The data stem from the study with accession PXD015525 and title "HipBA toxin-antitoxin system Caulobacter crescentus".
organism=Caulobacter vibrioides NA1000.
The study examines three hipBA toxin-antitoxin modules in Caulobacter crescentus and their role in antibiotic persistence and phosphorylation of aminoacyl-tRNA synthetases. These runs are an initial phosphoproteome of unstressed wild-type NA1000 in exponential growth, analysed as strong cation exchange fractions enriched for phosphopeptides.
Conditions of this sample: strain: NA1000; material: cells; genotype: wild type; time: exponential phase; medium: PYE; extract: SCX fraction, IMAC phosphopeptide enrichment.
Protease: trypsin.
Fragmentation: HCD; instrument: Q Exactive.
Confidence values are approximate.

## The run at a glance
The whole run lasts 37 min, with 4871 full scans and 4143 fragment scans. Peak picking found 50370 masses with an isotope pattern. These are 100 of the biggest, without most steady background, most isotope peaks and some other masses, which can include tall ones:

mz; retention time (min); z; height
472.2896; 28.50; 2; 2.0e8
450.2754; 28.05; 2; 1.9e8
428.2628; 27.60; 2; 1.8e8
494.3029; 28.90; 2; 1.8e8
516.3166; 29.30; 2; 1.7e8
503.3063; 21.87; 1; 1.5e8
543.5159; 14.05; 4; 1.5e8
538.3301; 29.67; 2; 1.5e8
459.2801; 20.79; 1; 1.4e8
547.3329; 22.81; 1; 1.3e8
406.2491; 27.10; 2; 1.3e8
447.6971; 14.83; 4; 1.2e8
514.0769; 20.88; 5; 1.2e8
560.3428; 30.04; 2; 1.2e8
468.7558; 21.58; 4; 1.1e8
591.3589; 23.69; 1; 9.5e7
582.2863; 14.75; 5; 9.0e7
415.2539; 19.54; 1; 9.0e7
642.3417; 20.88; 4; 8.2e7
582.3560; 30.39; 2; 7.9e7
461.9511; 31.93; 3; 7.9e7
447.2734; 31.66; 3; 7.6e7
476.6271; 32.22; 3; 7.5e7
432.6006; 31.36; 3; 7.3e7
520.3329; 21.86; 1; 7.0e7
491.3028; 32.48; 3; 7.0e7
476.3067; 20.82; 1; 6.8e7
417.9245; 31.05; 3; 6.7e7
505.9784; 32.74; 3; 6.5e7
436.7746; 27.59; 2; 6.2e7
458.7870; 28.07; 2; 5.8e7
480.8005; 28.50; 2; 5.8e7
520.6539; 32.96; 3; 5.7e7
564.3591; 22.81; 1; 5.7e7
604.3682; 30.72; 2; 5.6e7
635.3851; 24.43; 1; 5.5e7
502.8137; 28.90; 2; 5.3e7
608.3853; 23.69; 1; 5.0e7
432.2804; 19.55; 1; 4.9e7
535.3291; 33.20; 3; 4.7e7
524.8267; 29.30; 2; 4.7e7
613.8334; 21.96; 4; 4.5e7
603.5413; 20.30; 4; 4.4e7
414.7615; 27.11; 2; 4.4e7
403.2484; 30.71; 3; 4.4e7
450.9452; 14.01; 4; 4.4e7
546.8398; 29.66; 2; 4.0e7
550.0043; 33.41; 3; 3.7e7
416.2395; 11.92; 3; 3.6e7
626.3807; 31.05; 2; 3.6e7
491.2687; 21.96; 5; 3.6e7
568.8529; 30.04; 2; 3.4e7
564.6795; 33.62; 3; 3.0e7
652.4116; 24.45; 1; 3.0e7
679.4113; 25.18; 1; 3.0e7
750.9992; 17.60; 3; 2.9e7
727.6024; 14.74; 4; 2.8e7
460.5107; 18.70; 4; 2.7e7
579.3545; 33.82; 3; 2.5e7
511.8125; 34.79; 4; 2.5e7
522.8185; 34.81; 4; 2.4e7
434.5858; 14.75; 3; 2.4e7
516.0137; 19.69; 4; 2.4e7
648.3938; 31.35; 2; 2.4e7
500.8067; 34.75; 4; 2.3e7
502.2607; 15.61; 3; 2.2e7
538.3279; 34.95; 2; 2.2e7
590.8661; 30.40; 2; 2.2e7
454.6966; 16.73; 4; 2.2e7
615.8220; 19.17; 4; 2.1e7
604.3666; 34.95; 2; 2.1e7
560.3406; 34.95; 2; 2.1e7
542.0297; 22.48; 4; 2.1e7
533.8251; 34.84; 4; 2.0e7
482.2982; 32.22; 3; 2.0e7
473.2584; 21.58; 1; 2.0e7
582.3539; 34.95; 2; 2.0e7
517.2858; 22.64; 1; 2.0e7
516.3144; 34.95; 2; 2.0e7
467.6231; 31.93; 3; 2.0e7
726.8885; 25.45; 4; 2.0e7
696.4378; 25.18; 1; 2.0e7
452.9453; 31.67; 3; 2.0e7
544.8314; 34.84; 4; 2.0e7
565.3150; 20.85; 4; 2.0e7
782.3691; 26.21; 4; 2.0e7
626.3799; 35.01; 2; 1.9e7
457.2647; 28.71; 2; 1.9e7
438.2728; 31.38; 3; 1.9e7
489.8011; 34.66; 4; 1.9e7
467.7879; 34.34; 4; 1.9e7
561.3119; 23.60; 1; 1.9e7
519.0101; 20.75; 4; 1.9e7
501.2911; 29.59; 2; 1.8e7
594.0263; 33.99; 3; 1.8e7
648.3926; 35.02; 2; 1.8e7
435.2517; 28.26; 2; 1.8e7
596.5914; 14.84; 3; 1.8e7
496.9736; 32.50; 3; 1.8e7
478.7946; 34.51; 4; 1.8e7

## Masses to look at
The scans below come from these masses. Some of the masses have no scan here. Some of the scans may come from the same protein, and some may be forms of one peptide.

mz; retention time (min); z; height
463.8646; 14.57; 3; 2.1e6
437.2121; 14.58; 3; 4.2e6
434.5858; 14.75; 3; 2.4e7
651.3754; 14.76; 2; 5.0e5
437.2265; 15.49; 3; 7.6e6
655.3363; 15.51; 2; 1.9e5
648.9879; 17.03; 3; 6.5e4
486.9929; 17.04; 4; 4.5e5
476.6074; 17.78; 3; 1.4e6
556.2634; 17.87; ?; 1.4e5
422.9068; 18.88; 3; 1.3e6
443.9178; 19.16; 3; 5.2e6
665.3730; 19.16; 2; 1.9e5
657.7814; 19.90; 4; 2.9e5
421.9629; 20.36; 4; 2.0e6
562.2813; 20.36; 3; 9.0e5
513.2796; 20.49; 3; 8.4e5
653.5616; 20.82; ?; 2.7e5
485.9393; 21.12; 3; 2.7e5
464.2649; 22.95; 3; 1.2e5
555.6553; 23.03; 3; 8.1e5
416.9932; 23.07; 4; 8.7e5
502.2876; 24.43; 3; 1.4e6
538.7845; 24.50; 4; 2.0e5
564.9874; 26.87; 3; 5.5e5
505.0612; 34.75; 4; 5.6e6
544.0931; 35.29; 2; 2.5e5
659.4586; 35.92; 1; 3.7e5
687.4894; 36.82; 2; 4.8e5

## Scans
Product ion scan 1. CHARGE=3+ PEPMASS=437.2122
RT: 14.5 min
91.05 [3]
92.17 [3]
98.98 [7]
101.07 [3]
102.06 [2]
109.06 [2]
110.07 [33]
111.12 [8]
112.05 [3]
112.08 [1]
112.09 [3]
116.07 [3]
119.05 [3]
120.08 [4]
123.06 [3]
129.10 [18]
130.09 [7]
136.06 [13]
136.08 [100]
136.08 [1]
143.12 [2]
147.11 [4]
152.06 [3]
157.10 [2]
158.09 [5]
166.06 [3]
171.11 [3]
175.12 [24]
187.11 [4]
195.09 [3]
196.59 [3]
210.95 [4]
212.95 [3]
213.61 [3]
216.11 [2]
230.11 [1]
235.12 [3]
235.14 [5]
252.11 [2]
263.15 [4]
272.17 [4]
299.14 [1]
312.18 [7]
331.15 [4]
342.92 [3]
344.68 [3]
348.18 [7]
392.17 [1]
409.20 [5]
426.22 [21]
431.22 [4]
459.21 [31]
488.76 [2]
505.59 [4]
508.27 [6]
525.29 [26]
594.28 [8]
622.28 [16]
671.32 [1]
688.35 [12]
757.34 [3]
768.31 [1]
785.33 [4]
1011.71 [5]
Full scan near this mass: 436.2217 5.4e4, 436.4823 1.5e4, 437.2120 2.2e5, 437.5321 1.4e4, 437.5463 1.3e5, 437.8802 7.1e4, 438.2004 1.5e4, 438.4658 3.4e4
Top hit: RCAQYYVNHR (prob. 0.99)
Peak identities: 136.08 = Imm-Y, 110.07 = Imm-H, 459.21 = b4, 525.29 = y4, 175.12 = y1, 426.22 = y3, 622.28 = b5, 688.35 = y5, 594.28 = a5, 312.18 = y2, 508.27 = y4-NH3, 409.20 = y3-NH3, 158.09 = y1-NH3, 785.33 = b6, 431.22 = a4, 331.15 = b3, 263.15 = y4(2+), 101.07 = Imm-Q, 112.09 = Imm-R-NH3, 757.34 = a6, 213.61 = y3(2+), 344.68 = y5(2+), 252.11 = NH internal, 671.32 = y5-NH3, 230.11 = b4(2+), 768.31 = b6-NH3

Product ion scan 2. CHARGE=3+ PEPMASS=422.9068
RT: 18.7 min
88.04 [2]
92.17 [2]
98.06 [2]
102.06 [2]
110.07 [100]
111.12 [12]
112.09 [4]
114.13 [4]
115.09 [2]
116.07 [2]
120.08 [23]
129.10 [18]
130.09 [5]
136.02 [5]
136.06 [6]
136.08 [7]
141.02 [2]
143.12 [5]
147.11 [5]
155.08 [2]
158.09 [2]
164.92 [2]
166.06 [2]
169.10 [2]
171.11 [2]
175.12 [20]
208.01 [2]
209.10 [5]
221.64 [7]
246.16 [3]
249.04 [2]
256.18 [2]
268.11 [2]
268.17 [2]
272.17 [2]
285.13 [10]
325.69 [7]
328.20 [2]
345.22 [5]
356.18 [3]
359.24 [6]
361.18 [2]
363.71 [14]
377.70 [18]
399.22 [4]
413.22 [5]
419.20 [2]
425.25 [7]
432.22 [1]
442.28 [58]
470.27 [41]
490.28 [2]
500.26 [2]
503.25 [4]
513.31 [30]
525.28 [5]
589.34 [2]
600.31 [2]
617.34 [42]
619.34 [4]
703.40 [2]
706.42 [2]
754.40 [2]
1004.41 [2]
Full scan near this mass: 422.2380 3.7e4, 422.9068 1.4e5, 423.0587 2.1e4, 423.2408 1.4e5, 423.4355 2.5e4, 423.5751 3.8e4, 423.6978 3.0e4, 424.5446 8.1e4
Top hit: RVVDFHAPGLR (prob. 0.99)
Peak identities: 110.07 = Imm-H, 442.28 = y4, 617.34 = b5, 470.27 = b4, 513.31 = y5, 120.08 = b2-NH3(2+), 175.12 = y1, 377.70 = b6(2+), 285.13 = FH internal, 325.69 = y6(2+), 221.64 = y4(2+), 425.25 = y4-NH3, 209.10 = HA internal, 413.22 = b7(2+), 143.12 = GL-CO internal, 345.22 = y3, 399.22 = y7(2+), 112.09 = Imm-R-NH3, 155.08 = PG internal, 158.09 = y1-NH3, 268.17 = PGL internal, 88.04 = Imm-D, 589.34 = a5, 171.11 = GL internal, 169.10 = AP internal, 754.40 = b6, 600.31 = b5-NH3, 256.18 = b2, 328.20 = y3-NH3

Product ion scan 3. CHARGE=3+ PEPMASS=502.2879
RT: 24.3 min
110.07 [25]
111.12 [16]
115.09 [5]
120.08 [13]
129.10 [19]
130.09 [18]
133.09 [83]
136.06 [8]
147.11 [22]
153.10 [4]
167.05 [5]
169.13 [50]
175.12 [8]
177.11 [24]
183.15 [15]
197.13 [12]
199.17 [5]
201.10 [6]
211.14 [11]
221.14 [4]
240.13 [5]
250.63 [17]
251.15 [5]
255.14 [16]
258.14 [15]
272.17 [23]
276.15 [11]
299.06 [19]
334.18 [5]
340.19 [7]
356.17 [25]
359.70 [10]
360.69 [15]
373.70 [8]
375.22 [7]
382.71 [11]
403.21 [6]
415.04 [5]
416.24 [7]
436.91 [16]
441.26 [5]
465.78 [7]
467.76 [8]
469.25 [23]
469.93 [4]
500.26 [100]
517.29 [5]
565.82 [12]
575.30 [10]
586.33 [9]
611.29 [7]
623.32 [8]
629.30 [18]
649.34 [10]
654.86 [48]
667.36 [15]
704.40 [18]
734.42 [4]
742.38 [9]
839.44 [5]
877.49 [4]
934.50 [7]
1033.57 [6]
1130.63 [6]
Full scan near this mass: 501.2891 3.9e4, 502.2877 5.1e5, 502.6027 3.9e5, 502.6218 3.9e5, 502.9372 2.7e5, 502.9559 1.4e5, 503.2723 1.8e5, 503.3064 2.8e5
Top hit: PVHLRDLVAEVEK (prob. 0.99)
Peak identities: 169.13 = a2, 654.86 = y11(2+), 110.07 = Imm-H, 147.11 = y1, 129.10 = y1-H2O, 130.09 = y1-NH3, 704.40 = y12(2+), 436.91 = y11(3+), 258.14 = y2-H2O, 565.82 = b10(2+), 197.13 = b2, 276.15 = y2, 575.30 = y5, 359.70 = b6(2+), 586.33 = y10(2+), 465.78 = b8(2+), 375.22 = y3, 416.24 = b7(2+), 1130.63 = b10, 334.18 = b3, 469.93 = y12(3+)

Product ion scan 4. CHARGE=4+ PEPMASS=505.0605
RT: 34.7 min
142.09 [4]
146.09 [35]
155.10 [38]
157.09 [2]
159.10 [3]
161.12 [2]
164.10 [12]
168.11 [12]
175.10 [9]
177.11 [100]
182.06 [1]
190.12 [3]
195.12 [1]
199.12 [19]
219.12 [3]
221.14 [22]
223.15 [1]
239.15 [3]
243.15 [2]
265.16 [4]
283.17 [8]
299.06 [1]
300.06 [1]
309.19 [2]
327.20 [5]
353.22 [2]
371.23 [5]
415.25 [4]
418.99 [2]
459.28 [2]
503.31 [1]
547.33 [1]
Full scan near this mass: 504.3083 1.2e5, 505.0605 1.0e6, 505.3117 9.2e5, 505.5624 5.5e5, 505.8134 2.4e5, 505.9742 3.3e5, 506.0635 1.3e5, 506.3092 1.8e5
Top hit: none found

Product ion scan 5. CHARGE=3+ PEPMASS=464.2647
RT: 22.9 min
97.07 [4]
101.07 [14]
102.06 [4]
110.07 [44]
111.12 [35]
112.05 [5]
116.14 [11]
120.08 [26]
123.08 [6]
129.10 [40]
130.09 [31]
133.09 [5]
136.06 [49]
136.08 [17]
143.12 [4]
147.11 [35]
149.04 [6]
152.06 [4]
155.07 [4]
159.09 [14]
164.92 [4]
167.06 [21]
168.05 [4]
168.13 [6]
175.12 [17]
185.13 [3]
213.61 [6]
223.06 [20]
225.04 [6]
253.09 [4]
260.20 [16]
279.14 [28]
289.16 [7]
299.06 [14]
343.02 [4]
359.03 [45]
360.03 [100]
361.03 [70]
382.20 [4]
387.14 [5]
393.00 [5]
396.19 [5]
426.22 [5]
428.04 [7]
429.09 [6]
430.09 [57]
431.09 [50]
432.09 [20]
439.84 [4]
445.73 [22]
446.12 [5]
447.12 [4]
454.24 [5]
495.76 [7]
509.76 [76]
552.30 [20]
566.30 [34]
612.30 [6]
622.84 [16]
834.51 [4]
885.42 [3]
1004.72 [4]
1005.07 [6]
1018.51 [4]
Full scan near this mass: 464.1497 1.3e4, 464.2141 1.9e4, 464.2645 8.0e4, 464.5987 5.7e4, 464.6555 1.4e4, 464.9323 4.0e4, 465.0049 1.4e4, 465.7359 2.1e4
Top hit: [+27.9949]-RRTDSFVQILK (prob. 0.30); RRT[+27.9949]DSFVQILK (prob. 0.15)
Peak identities, taking the likeliest candidate: 509.76 = b8(2+), 129.10 = y1-H2O, 147.11 = y1, 566.30 = b9(2+), 130.09 = y1-NH3, 279.14 = b4(2+), 120.08 = Imm-F, 445.73 = b7(2+), 260.20 = y2, 622.84 = b10(2+), 101.07 = Imm-Q, 396.19 = b6(2+), 1018.51 = b8, 834.51 = y7

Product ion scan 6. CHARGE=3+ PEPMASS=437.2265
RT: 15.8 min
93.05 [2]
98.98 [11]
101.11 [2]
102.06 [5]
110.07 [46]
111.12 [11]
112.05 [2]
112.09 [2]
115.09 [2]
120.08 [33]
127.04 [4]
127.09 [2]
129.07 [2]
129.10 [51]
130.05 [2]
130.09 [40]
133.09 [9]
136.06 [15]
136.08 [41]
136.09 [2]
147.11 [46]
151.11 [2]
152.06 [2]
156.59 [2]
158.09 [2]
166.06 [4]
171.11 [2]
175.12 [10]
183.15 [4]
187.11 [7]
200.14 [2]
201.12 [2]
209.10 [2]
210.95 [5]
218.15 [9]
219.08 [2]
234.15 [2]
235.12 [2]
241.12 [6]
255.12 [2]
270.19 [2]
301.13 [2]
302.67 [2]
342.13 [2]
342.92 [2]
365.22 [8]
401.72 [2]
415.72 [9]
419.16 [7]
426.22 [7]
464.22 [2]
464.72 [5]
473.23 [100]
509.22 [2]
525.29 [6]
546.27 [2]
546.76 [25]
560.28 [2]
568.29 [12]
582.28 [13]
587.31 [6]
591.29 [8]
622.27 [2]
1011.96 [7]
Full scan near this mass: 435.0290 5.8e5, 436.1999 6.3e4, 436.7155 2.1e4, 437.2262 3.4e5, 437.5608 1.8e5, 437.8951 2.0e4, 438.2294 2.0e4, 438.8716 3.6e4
Top hit: RFRGSPEDFAK (prob. 0.99)
Peak identities: 473.23 = b8(2+), 129.10 = y1-H2O, 147.11 = y1, 130.09 = y1-NH3, 120.08 = Imm-F, 546.76 = b9(2+), 582.28 = b10(2+), 568.29 = y10-H2O(2+), 218.15 = y2, 415.72 = b7(2+), 365.22 = y3, 587.31 = b5-NH3, 102.06 = Imm-E, 464.72 = b8-NH3(2+), 302.67 = b5(2+), 112.09 = Imm-R-NH3, 101.11 = Imm-K, 200.14 = y2-H2O, 464.22 = b8-H2O(2+), 342.13 = PED internal, 201.12 = y2-NH3

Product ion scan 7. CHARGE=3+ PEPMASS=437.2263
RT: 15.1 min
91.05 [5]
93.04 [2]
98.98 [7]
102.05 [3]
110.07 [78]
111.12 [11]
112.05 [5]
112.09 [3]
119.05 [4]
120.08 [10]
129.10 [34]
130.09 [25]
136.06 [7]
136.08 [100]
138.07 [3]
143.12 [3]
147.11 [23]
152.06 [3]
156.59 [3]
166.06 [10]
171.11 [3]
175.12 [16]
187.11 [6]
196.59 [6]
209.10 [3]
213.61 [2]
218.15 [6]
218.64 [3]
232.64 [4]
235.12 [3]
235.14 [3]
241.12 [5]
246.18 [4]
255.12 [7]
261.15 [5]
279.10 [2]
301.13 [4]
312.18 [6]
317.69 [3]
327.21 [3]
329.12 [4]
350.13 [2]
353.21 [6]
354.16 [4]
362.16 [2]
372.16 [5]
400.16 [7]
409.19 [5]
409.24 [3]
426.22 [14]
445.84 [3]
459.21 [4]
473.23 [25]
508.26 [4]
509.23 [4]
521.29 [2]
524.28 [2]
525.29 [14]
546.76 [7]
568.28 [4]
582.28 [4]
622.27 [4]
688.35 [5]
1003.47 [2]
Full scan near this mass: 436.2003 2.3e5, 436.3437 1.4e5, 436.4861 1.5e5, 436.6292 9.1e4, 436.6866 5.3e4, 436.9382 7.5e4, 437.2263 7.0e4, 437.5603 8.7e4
The same precursor as scan 6. Recurring here: scan 6's b8(2+), b9(2+), b10(2+), y1 and y2.
Top hit: RFRGSPEDFAK (prob. 0.90)
Peak identities: 129.10 = y1-H2O, 473.23 = b8(2+), 130.09 = y1-NH3, 147.11 = y1, 120.08 = Imm-F, 546.76 = b9(2+), 218.15 = y2, 582.28 = b10(2+), 568.28 = y10-H2O(2+), 112.09 = Imm-R-NH3, 102.05 = Imm-E

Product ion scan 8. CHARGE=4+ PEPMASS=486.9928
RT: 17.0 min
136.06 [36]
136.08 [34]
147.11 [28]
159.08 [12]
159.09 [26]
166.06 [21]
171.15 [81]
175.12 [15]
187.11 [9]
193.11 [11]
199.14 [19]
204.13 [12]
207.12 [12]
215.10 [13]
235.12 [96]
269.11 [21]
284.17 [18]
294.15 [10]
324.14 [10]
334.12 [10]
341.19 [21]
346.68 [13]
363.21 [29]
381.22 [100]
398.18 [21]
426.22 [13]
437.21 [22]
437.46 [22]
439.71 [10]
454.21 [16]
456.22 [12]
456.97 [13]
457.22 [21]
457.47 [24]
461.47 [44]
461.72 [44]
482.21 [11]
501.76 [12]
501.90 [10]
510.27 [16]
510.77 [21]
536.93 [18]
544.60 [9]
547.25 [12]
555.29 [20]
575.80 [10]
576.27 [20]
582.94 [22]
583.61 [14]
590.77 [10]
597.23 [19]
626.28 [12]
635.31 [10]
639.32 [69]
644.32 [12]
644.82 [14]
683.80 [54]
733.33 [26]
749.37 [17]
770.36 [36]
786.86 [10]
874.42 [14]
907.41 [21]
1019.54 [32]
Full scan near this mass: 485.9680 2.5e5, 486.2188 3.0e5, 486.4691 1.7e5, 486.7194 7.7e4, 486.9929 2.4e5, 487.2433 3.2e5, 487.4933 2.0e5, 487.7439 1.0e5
Top hit: VVDASWHMPAAQRDPHK (prob. 0.99)
Peak identities: 381.22 = y3, 171.15 = a2, 639.32 = PAAQRD internal, 1019.54 = y9, 363.21 = y3-H2O, 147.11 = y1, 159.09 = Imm-W, 582.94 = y15(3+), 199.14 = b2, 284.17 = y2, 510.27 = y9(2+), 644.82 = y11(2+) M+1, 644.32 = y11(2+), 501.76 = y9-NH3(2+), 482.21 = ASWH internal, 575.80 = y10(2+), 635.31 = y11-H2O(2+), 544.60 = y14(3+)

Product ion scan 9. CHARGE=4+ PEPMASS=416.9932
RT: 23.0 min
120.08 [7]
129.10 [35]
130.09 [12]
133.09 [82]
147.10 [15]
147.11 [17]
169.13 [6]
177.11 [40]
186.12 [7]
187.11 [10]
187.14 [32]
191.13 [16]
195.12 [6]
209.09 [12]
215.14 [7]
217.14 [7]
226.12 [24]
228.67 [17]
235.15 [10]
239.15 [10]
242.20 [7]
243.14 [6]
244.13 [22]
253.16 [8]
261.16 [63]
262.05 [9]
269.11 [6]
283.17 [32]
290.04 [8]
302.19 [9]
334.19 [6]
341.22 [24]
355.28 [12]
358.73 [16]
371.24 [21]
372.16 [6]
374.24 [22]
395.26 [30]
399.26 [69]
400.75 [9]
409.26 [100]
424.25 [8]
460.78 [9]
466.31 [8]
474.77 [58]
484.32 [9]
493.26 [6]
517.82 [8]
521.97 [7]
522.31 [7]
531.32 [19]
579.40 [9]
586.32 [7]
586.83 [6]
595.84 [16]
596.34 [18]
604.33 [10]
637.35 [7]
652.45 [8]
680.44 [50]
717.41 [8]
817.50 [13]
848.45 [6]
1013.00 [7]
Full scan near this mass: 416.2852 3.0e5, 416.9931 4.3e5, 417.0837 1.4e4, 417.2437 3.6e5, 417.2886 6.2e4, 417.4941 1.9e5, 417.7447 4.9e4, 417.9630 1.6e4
Top hit: TIRIPVHMIETINK (prob. 0.99)
Peak identities: 409.26 = b7(2+), 261.16 = y2, 474.77 = b8(2+), 680.44 = b6, 129.10 = y1-H2O, 187.14 = a2, 374.24 = y3, 244.13 = y2-NH3, 371.24 = b3, 531.32 = b9(2+), 596.34 = b10(2+) M+1, 147.11 = y1, 595.84 = b10(2+), 817.50 = b7, 130.09 = y1-NH3, 604.33 = y5, 484.32 = b4, 652.45 = a6, 466.31 = b4-H2O, 717.41 = y6, 522.31 = b9-H2O(2+), 586.32 = y5-H2O, 215.14 = b2, 521.97 = y13(3+), 186.12 = b3(2+), 637.35 = b11-H2O(2+), 493.26 = y8(2+), 334.19 = PVH internal, 269.11 = HM internal, 586.83 = b10-H2O(2+), 243.14 = y2-H2O, 848.45 = y7

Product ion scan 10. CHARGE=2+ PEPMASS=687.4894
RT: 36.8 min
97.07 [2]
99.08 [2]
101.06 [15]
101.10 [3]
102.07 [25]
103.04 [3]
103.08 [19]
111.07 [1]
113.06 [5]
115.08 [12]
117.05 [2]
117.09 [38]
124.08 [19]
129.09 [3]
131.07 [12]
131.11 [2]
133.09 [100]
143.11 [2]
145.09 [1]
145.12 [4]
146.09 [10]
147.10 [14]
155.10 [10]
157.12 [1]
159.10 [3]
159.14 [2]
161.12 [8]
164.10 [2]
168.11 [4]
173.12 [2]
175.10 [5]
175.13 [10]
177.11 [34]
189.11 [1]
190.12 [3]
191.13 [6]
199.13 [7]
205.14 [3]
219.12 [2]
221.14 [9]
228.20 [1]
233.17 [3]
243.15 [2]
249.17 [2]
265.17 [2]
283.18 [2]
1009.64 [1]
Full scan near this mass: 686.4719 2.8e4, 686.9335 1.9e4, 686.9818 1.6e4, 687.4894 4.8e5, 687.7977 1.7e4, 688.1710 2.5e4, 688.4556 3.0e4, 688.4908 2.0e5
Top hit: unidentified

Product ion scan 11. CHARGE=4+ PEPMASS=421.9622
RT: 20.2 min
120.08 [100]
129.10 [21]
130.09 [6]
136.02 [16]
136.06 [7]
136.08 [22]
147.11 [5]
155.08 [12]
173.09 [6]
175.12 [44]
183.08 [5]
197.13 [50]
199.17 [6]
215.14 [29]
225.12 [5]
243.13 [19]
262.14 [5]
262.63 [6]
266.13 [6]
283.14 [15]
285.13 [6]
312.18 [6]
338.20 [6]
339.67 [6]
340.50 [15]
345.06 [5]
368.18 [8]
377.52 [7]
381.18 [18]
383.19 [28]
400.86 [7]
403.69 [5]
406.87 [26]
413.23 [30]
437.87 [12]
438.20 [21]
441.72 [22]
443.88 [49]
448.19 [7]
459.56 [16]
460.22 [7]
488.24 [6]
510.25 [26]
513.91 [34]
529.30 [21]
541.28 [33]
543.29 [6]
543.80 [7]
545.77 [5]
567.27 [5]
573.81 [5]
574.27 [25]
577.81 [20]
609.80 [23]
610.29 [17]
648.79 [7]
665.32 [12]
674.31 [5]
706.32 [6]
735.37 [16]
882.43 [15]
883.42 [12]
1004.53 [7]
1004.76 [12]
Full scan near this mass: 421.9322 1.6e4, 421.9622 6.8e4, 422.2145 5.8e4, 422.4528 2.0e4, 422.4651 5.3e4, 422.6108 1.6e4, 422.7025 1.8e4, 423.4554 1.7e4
Top hit: [-17.0265]-QLLEAGAHFGHQTHR (prob. 0.99)
Peak identities: 120.08 = Imm-F, 197.13 = a2, 175.12 = y1, 541.28 = y4, 413.23 = y3, 215.14 = LE-CO internal, 383.19 = y10(3+), 406.87 = y11(3+), 510.25 = y8(2+), 574.27 = y10(2+), 609.80 = y11(2+), 441.72 = y7(2+), 243.13 = LE internal, 735.37 = y6, 340.50 = y8(3+), 882.43 = y7, 665.32 = y12-H2O(2+), 368.18 = y6(2+), 266.13 = HQ internal, 312.18 = y2, 262.63 = y4-NH3(2+), 338.20 = b3, 285.13 = HF internal, 339.67 = y5(2+), 225.12 = b2, 262.14 = y4-H2O(2+), 674.31 = y12(2+), 545.77 = y9(2+)

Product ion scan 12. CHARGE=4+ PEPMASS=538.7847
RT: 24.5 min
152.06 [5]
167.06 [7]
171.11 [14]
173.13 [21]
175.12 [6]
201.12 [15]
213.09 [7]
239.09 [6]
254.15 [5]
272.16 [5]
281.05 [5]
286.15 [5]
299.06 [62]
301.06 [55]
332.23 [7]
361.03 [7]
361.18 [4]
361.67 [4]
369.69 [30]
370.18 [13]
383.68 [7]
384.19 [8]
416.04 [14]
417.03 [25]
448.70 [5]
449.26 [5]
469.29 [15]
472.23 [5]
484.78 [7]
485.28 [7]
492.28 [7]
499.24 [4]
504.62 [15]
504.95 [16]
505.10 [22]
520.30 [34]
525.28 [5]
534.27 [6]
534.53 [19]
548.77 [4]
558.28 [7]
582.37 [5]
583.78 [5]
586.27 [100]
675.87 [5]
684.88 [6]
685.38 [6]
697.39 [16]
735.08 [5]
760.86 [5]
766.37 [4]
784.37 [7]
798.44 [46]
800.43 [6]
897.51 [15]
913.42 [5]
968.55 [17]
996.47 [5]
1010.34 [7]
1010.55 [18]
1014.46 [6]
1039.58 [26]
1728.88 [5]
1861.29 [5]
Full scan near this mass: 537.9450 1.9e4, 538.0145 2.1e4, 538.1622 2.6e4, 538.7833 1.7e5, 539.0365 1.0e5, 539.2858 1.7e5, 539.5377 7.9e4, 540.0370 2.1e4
Top hit: [+27.9949]-TRWNPTETVAAVTDLHGKK (prob. 0.85)
Peak identities: 586.27 = b4, 798.44 = y7, 520.30 = y10(2+), 1039.58 = y10, 173.13 = TV-CO internal, 534.53 = precursor-NH3(4+), 968.55 = y9, 697.39 = y6, 897.51 = y8, 201.12 = TV internal, 469.29 = y4, 171.11 = VA internal, 485.28 = y9(2+) M+1, 383.68 = b6-H2O(2+), 484.78 = y9(2+), 558.28 = a4, 332.23 = y3, 784.37 = b6, 685.38 = y13(2+) M+1, 534.27 = precursor-H2O(4+), 684.88 = y13(2+), 1014.46 = b8, 913.42 = b7, 675.87 = y13-H2O(2+), 582.37 = y5, 272.16 = TVA internal, 449.26 = y8(2+), 472.23 = b3, 254.15 = TVA-H2O internal, 286.15 = b2, 448.70 = b7-NH3(2+), 583.78 = b10-H2O(2+), 766.37 = b6-H2O

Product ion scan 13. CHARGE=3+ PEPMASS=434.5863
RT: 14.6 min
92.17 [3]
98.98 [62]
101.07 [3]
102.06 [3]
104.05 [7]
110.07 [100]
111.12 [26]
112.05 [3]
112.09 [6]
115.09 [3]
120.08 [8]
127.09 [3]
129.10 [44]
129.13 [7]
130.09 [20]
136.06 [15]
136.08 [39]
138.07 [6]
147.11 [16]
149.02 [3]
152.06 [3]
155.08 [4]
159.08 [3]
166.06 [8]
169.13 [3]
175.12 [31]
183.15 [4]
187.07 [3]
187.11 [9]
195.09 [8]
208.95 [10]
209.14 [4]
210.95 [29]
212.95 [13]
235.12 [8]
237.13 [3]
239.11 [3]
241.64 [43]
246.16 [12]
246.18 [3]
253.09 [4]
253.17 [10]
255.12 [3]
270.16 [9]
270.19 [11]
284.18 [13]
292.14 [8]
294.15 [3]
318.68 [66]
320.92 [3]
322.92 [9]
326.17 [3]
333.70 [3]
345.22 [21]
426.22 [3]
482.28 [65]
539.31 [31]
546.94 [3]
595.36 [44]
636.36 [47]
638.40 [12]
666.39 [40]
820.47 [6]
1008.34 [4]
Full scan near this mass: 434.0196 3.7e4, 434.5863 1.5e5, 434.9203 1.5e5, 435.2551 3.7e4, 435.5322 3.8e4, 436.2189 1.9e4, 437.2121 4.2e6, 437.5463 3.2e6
Top hit: LRPDLAPGHVAR (prob. 0.99)
Peak identities: 110.07 = Imm-H, 318.68 = y6(2+), 482.28 = b4, 636.36 = y6, 595.36 = b5, 241.64 = y4(2+), 666.39 = b6, 539.31 = y5, 175.12 = y1, 345.22 = y3, 246.16 = y2, 638.40 = a6, 270.19 = b2, 253.17 = b2-NH3, 270.16 = y5(2+), 292.14 = PGH internal, 195.09 = GH internal, 820.47 = b8, 112.09 = Imm-R-NH3, 209.14 = HV-CO internal, 155.08 = PG internal, 237.13 = HV internal, 333.70 = b6(2+), 127.09 = b2-NH3(2+), 326.17 = PDL internal, 294.15 = GHV internal

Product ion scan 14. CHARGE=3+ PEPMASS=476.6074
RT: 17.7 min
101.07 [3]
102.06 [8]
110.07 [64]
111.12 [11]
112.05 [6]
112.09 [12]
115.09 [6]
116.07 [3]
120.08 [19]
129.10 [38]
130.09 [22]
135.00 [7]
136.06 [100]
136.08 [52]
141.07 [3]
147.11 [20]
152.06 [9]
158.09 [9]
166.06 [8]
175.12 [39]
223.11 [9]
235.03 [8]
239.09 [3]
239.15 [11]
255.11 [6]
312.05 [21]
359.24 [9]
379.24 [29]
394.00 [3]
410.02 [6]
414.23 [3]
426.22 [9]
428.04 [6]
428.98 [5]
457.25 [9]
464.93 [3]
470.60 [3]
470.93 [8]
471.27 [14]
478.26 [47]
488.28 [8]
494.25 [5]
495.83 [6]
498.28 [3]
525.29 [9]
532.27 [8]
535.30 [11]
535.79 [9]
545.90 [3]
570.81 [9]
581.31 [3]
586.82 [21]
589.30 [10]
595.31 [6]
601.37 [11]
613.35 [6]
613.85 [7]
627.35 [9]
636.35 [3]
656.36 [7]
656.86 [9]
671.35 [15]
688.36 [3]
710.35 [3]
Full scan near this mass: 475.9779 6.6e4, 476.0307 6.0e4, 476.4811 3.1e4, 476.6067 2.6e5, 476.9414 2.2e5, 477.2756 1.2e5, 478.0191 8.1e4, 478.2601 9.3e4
Top hit: VRGSGVDRLEALR (prob. 0.99)
Peak identities: 175.12 = y1, 379.24 = y6(2+), 586.82 = y11(2+), 120.08 = b2-NH3(2+), 671.35 = b7, 112.09 = Imm-R-NH3, 239.15 = b2-NH3, 601.37 = y5, 359.24 = y3, 656.86 = y12-NH3(2+) M+1, 627.35 = b12(2+), 570.81 = b11(2+), 457.25 = b5, 158.09 = y1-NH3, 102.06 = Imm-E, 470.93 = precursor-NH3(3+), 488.28 = y4, 656.36 = y12-NH3(2+), 414.23 = b8(2+), 470.60 = precursor-H2O(3+)

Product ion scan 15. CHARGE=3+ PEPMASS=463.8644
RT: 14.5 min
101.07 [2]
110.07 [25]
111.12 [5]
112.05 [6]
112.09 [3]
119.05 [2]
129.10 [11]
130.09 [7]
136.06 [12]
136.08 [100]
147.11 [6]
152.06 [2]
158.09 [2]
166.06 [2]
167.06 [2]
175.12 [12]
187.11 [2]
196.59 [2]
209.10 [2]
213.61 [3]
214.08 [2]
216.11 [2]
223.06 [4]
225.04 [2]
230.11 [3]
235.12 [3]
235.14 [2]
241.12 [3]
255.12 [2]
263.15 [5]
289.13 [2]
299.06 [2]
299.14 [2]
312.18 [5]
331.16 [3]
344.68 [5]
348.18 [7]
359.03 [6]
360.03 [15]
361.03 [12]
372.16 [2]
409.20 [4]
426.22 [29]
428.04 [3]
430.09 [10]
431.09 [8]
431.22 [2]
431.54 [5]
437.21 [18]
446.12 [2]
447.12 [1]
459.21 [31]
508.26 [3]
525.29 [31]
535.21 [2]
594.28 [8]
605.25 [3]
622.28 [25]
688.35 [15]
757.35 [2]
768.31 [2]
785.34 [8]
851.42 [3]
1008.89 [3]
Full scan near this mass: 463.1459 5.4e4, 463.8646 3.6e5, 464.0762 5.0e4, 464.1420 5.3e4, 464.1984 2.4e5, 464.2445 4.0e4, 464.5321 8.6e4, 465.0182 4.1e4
Top hit: RCAQY[+79.9663]YVNHR (prob. 0.45); RCAQYY[+79.9663]VNHR (prob. 0.40)
Peak identities, taking the likeliest candidate: 136.08 = Imm-Y, 525.29 = y4, 459.21 = b4, 426.22 = y3, 110.07 = Imm-H, 688.35 = y5, 175.12 = y1, 312.18 = y2, 263.15 = y4(2+), 344.68 = y5(2+), 409.20 = y3-NH3, 331.16 = b3, 508.26 = y4-NH3, 213.61 = y3(2+), 230.11 = b4(2+), 112.09 = Imm-R-NH3, 431.22 = a4, 158.09 = y1-NH3, 101.07 = Imm-Q

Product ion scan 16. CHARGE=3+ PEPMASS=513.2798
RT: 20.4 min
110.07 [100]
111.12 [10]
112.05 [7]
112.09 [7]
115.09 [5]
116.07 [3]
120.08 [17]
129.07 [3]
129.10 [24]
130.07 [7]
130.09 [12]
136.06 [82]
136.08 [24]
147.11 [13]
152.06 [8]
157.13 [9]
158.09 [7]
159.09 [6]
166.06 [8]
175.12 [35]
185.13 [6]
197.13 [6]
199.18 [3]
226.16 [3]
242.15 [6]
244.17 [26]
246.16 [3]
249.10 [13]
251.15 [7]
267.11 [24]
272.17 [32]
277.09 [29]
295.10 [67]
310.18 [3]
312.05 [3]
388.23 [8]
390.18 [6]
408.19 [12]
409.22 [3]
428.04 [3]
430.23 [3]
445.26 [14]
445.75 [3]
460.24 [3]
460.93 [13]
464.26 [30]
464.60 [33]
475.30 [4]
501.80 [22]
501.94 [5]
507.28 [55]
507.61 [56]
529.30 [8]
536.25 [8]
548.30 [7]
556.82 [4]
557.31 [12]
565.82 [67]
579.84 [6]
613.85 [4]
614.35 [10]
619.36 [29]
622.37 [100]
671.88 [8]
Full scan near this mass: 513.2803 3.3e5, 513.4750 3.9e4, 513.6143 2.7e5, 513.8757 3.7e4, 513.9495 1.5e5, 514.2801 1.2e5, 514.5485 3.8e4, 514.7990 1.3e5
Top hit: [+27.9949]-EHLQLNRPIYAR (prob. 0.60)
Peak identities: 622.37 = y10(2+), 110.07 = Imm-H, 295.10 = b2, 565.82 = y9(2+), 507.61 = precursor-H2O(3+) M+1, 507.28 = precursor-H2O(3+), 175.12 = y1, 619.36 = y5, 277.09 = b2-H2O, 267.11 = a2, 136.08 = Imm-Y, 501.80 = y8(2+), 445.26 = y7(2+), 460.93 = y11(3+), 408.19 = b3, 557.31 = y9-NH3(2+), 536.25 = b4, 388.23 = y6(2+), 112.09 = Imm-R-NH3, 251.15 = HL internal, 158.09 = y1-NH3, 390.18 = b3-H2O, 242.15 = LQ internal, 613.85 = y10-NH3(2+), 310.18 = y5(2+), 460.24 = b7(2+), 409.22 = y3, 246.16 = y2

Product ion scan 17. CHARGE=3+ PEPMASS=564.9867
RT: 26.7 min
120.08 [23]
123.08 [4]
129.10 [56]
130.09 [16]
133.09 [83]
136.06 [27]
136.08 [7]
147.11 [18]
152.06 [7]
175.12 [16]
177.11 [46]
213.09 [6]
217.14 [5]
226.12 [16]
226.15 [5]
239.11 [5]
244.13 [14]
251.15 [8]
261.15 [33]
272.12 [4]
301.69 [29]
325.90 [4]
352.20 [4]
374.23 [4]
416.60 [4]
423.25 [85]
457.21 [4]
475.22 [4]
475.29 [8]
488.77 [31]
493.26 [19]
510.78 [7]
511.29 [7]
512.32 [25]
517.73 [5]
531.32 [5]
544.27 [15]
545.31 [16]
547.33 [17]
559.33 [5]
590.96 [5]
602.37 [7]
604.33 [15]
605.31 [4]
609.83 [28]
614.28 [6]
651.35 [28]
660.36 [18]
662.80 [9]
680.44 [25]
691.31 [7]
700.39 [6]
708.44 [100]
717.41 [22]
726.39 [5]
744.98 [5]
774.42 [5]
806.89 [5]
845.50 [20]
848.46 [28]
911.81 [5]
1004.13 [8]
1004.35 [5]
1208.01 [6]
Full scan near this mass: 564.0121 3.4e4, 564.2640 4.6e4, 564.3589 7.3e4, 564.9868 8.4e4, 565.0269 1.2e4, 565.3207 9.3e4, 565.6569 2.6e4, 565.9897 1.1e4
Against scan 9, the neutral mass is about 27.99 Da heavier. The peaks in common include scan 9's y1, y2, y3, y5, y6, y7 and y8(2+). Shifted by that mass, divided by the ion's charge: that scan's b4 to 512.32, b6 to 708.44, b7 to 845.50, b7(2+) to 423.25, b8(2+) to 488.77.
Top hit: [+27.9949]-TIRIPVHMIETINK (prob. 0.70); T[+27.9949]IRIPVHMIETINK (prob. 0.05)
Peak identities, taking the likeliest candidate: 708.44 = b6, 423.25 = b7(2+), 129.10 = y1-H2O, 261.15 = y2, 488.77 = b8(2+), 651.35 = b11-H2O(2+), 609.83 = b10(2+), 848.46 = y7, 680.44 = a6, 512.32 = b4, 717.41 = y6, 845.50 = b7, 493.26 = y8(2+), 147.11 = y1, 660.36 = b11(2+), 130.09 = y1-NH3, 545.31 = b9(2+), 604.33 = y5, 244.13 = y2-NH3, 475.29 = y4, 700.39 = y6-NH3, 475.22 = MIET internal, 374.23 = y3

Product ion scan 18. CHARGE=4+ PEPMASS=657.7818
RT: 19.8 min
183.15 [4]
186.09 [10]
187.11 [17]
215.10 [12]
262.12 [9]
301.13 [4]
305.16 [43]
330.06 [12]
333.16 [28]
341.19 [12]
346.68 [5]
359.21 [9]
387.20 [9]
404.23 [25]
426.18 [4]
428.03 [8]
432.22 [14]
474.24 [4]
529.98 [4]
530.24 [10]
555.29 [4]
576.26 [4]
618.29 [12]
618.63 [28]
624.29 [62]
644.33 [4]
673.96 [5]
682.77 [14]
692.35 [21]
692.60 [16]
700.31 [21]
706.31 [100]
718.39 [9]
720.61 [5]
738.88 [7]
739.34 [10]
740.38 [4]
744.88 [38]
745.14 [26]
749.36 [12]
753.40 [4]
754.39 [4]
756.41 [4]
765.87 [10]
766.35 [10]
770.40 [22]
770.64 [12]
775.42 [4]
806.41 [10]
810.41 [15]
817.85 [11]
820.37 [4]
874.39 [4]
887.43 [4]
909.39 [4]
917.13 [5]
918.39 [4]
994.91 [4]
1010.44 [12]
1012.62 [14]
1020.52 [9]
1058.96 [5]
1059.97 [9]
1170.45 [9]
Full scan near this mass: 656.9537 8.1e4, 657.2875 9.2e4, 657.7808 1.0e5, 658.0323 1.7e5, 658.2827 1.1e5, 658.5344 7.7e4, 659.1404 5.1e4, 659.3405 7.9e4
Top hit: AGGFVPGGAS[+79.9663]LHNCMSDHGPDVASHK (prob. 0.75); AGGFVPGGASLHNCMS[+79.9663]DHGPDVASHK (prob. 0.10)
Peak identities, taking the likeliest candidate: 305.16 = a4, 333.16 = b4, 810.41 = y8, 432.22 = b5, 817.85 = y15(2+), 186.09 = b3, 753.40 = y7, 874.39 = y16(2+), 474.24 = y9(2+)

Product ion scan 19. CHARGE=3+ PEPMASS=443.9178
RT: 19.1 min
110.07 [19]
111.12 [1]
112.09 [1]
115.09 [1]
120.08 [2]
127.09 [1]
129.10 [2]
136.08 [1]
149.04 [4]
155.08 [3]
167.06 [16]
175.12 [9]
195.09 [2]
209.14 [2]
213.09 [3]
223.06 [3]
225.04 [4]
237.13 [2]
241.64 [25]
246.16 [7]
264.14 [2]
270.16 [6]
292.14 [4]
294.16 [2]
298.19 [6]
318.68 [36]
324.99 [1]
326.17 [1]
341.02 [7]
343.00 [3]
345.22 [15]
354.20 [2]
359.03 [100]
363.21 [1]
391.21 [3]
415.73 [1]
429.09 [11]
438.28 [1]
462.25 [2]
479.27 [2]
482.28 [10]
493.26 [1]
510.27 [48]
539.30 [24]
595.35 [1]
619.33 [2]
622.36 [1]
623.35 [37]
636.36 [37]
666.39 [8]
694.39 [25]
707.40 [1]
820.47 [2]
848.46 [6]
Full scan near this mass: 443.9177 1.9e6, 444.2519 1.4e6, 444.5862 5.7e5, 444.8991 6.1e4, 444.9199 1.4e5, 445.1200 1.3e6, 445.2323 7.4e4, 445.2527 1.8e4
Compared with scan 13, the neutral mass is about 27.99 Da heavier. Recurring here: that scan's y1, y2, y3, y4(2+), y5, y5(2+), y6 and y6(2+). Moved by the same mass: scan 13's b2 to 298.19, b4 to 510.27, b5 to 623.35, b6 to 694.39, b8 to 848.46.
Top hit: [+27.9949]-LRPDLAPGHVAR (prob. 0.85)
Peak identities: 510.27 = b4, 636.36 = y6, 623.35 = b5, 318.68 = y6(2+), 694.39 = b6, 241.64 = y4(2+), 539.30 = y5, 110.07 = Imm-H, 345.22 = y3, 482.28 = y4, 175.12 = y1, 666.39 = a6, 246.16 = y2, 848.46 = b8, 270.16 = y5(2+), 298.19 = b2, 292.14 = PGH internal, 155.08 = PG internal, 213.09 = PD internal, 391.21 = PGHV internal, 195.09 = GH internal, 354.20 = y7(2+), 237.13 = HV internal, 209.14 = HV-CO internal, 294.16 = GHV internal, 820.47 = a8, 619.33 = y6-NH3, 462.25 = PGHVA internal, 112.09 = Imm-R-NH3, 127.09 = PG-CO internal, 707.40 = y7, 595.35 = a5, 493.26 = b9(2+), 415.73 = b8-H2O(2+), 326.17 = PDL internal

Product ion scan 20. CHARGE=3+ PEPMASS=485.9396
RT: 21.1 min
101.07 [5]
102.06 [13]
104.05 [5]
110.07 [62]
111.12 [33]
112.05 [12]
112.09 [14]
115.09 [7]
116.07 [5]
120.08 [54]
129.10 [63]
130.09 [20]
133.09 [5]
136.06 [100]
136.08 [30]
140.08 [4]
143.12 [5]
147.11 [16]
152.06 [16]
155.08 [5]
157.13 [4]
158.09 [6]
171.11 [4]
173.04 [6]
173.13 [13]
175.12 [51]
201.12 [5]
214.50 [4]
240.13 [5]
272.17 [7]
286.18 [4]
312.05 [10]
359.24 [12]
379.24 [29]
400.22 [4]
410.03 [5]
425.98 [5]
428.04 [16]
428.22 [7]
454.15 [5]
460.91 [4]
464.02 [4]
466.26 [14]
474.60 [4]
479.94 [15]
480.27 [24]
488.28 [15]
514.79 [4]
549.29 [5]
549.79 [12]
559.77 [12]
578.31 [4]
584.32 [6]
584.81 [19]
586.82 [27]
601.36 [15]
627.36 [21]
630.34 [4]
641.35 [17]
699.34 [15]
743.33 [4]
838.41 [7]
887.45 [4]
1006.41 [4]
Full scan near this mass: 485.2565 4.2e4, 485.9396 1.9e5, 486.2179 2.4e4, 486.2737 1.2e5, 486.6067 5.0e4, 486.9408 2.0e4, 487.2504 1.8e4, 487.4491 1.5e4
Relative to scan 14, this peptide measures about 28.00 Da heavier. Recurring here: that scan's y1, y3, y4, y5, y6(2+) and y11(2+). Shifted by that mass, divided by the ion's charge: that scan's b7 to 699.34, b11(2+) to 584.81, b12(2+) to 641.35.
Top hit: [+27.9949]-VRGSGVDRLEALR (prob. 0.75)
Peak identities: 175.12 = y1, 379.24 = y6(2+), 586.82 = y11(2+), 480.27 = precursor-NH3(3+), 584.81 = b11(2+), 641.35 = b12(2+), 699.34 = b7, 488.28 = y4, 479.94 = precursor-H2O(3+), 601.36 = y5, 112.09 = Imm-R-NH3, 102.06 = Imm-E, 359.24 = y3, 549.79 = y10-NH3(2+), 428.22 = b4, 838.41 = b8-NH3, 584.32 = b6, 158.09 = y1-NH3, 549.29 = b10(2+), 514.79 = y9(2+), 578.31 = y11-NH3(2+)

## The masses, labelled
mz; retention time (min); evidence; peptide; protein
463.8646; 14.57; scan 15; RCAQY[+79.9663]YVNHR (site uncertain); rpsB
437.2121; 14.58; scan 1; RCAQYYVNHR; rpsB
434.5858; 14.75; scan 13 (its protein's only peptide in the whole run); LRPDLAPGHVAR; Peptidyl-prolyl cis-trans isomerase (A0A0H3C7Y1) (rests on one peptide)
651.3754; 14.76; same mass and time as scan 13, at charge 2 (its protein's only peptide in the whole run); LRPDLAPGHVAR; Peptidyl-prolyl cis-trans isomerase (A0A0H3C7Y1) (rests on one peptide)
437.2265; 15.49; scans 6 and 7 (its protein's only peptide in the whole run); RFRGSPEDFAK; DUF4198 domain-containing protein (A0A0H3CE32) (rests on one peptide)
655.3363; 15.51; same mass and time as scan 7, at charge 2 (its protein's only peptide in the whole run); RFRGSPEDFAK; DUF4198 domain-containing protein (A0A0H3CE32) (rests on one peptide)
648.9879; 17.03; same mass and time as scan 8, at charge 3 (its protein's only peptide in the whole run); VVDASWHMPAAQRDPHK; 3-mercaptopyruvate sulfurtransferase (A0A0H3C879) (rests on one peptide)
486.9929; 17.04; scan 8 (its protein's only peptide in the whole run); VVDASWHMPAAQRDPHK; 3-mercaptopyruvate sulfurtransferase (A0A0H3C879) (rests on one peptide)
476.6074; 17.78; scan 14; VRGSGVDRLEALR; Acetolactate synthase small subunit (A0A0H3CBE5)
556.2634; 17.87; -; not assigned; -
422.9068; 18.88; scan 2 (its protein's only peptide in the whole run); RVVDFHAPGLR; Sulfotransferase family protein (A0A0H3C5R1) (rests on one peptide)
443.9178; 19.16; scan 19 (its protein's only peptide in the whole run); [+27.9949]-LRPDLAPGHVAR; Peptidyl-prolyl cis-trans isomerase (A0A0H3C7Y1) (rests on one peptide)
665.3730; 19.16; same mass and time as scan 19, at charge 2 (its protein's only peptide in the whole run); [+27.9949]-LRPDLAPGHVAR; Peptidyl-prolyl cis-trans isomerase (A0A0H3C7Y1) (rests on one peptide)
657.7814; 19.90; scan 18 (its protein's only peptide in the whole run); AGGFVPGGAS[+79.9663]LHNCMSDHGPDVASHK (site uncertain); hmgA (rests on one peptide)
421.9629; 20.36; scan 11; [-17.0265]-QLLEAGAHFGHQTHR; rpsB
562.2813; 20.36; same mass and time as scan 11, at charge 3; [-17.0265]-QLLEAGAHFGHQTHR; rpsB
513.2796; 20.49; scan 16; [+27.9949]-EHLQLNRPIYAR (uncertain); metK, if the peptide is right
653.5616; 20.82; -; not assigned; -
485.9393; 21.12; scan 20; [+27.9949]-VRGSGVDRLEALR (uncertain); Acetolactate synthase small subunit (A0A0H3CBE5), if the peptide is right
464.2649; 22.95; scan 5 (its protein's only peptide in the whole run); [+27.9949]-RRTDSFVQILK (only a guess); SapC surface layer protein (A0A0H3C4Q7), if the peptide is right (rests on one peptide)
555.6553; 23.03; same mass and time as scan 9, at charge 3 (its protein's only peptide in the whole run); TIRIPVHMIETINK; rpoD (rests on one peptide)
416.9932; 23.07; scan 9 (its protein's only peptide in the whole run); TIRIPVHMIETINK; rpoD (rests on one peptide)
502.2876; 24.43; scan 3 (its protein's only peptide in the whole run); PVHLRDLVAEVEK; cpdR (rests on one peptide)
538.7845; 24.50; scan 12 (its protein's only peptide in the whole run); [+27.9949]-TRWNPTETVAAVTDLHGKK; TonB-dependent receptor (A0A0H3C5S7) (rests on one peptide)
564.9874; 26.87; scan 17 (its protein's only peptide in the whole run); [+27.9949]-TIRIPVHMIETINK (uncertain); rpoD, if the peptide is right (rests on one peptide)
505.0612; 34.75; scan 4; probably an ethoxylated polymer, one of a series 44.026 Da apart in neutral mass; -
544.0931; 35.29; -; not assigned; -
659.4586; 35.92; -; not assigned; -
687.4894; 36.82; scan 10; not assigned; -

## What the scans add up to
- Scans 1, 11 and 15: 2 peptides of Small ribosomal subunit protein uS2 (rpsB, B8GWS3). These scans cover residues 10-24 and 88-97 of its 268 residues.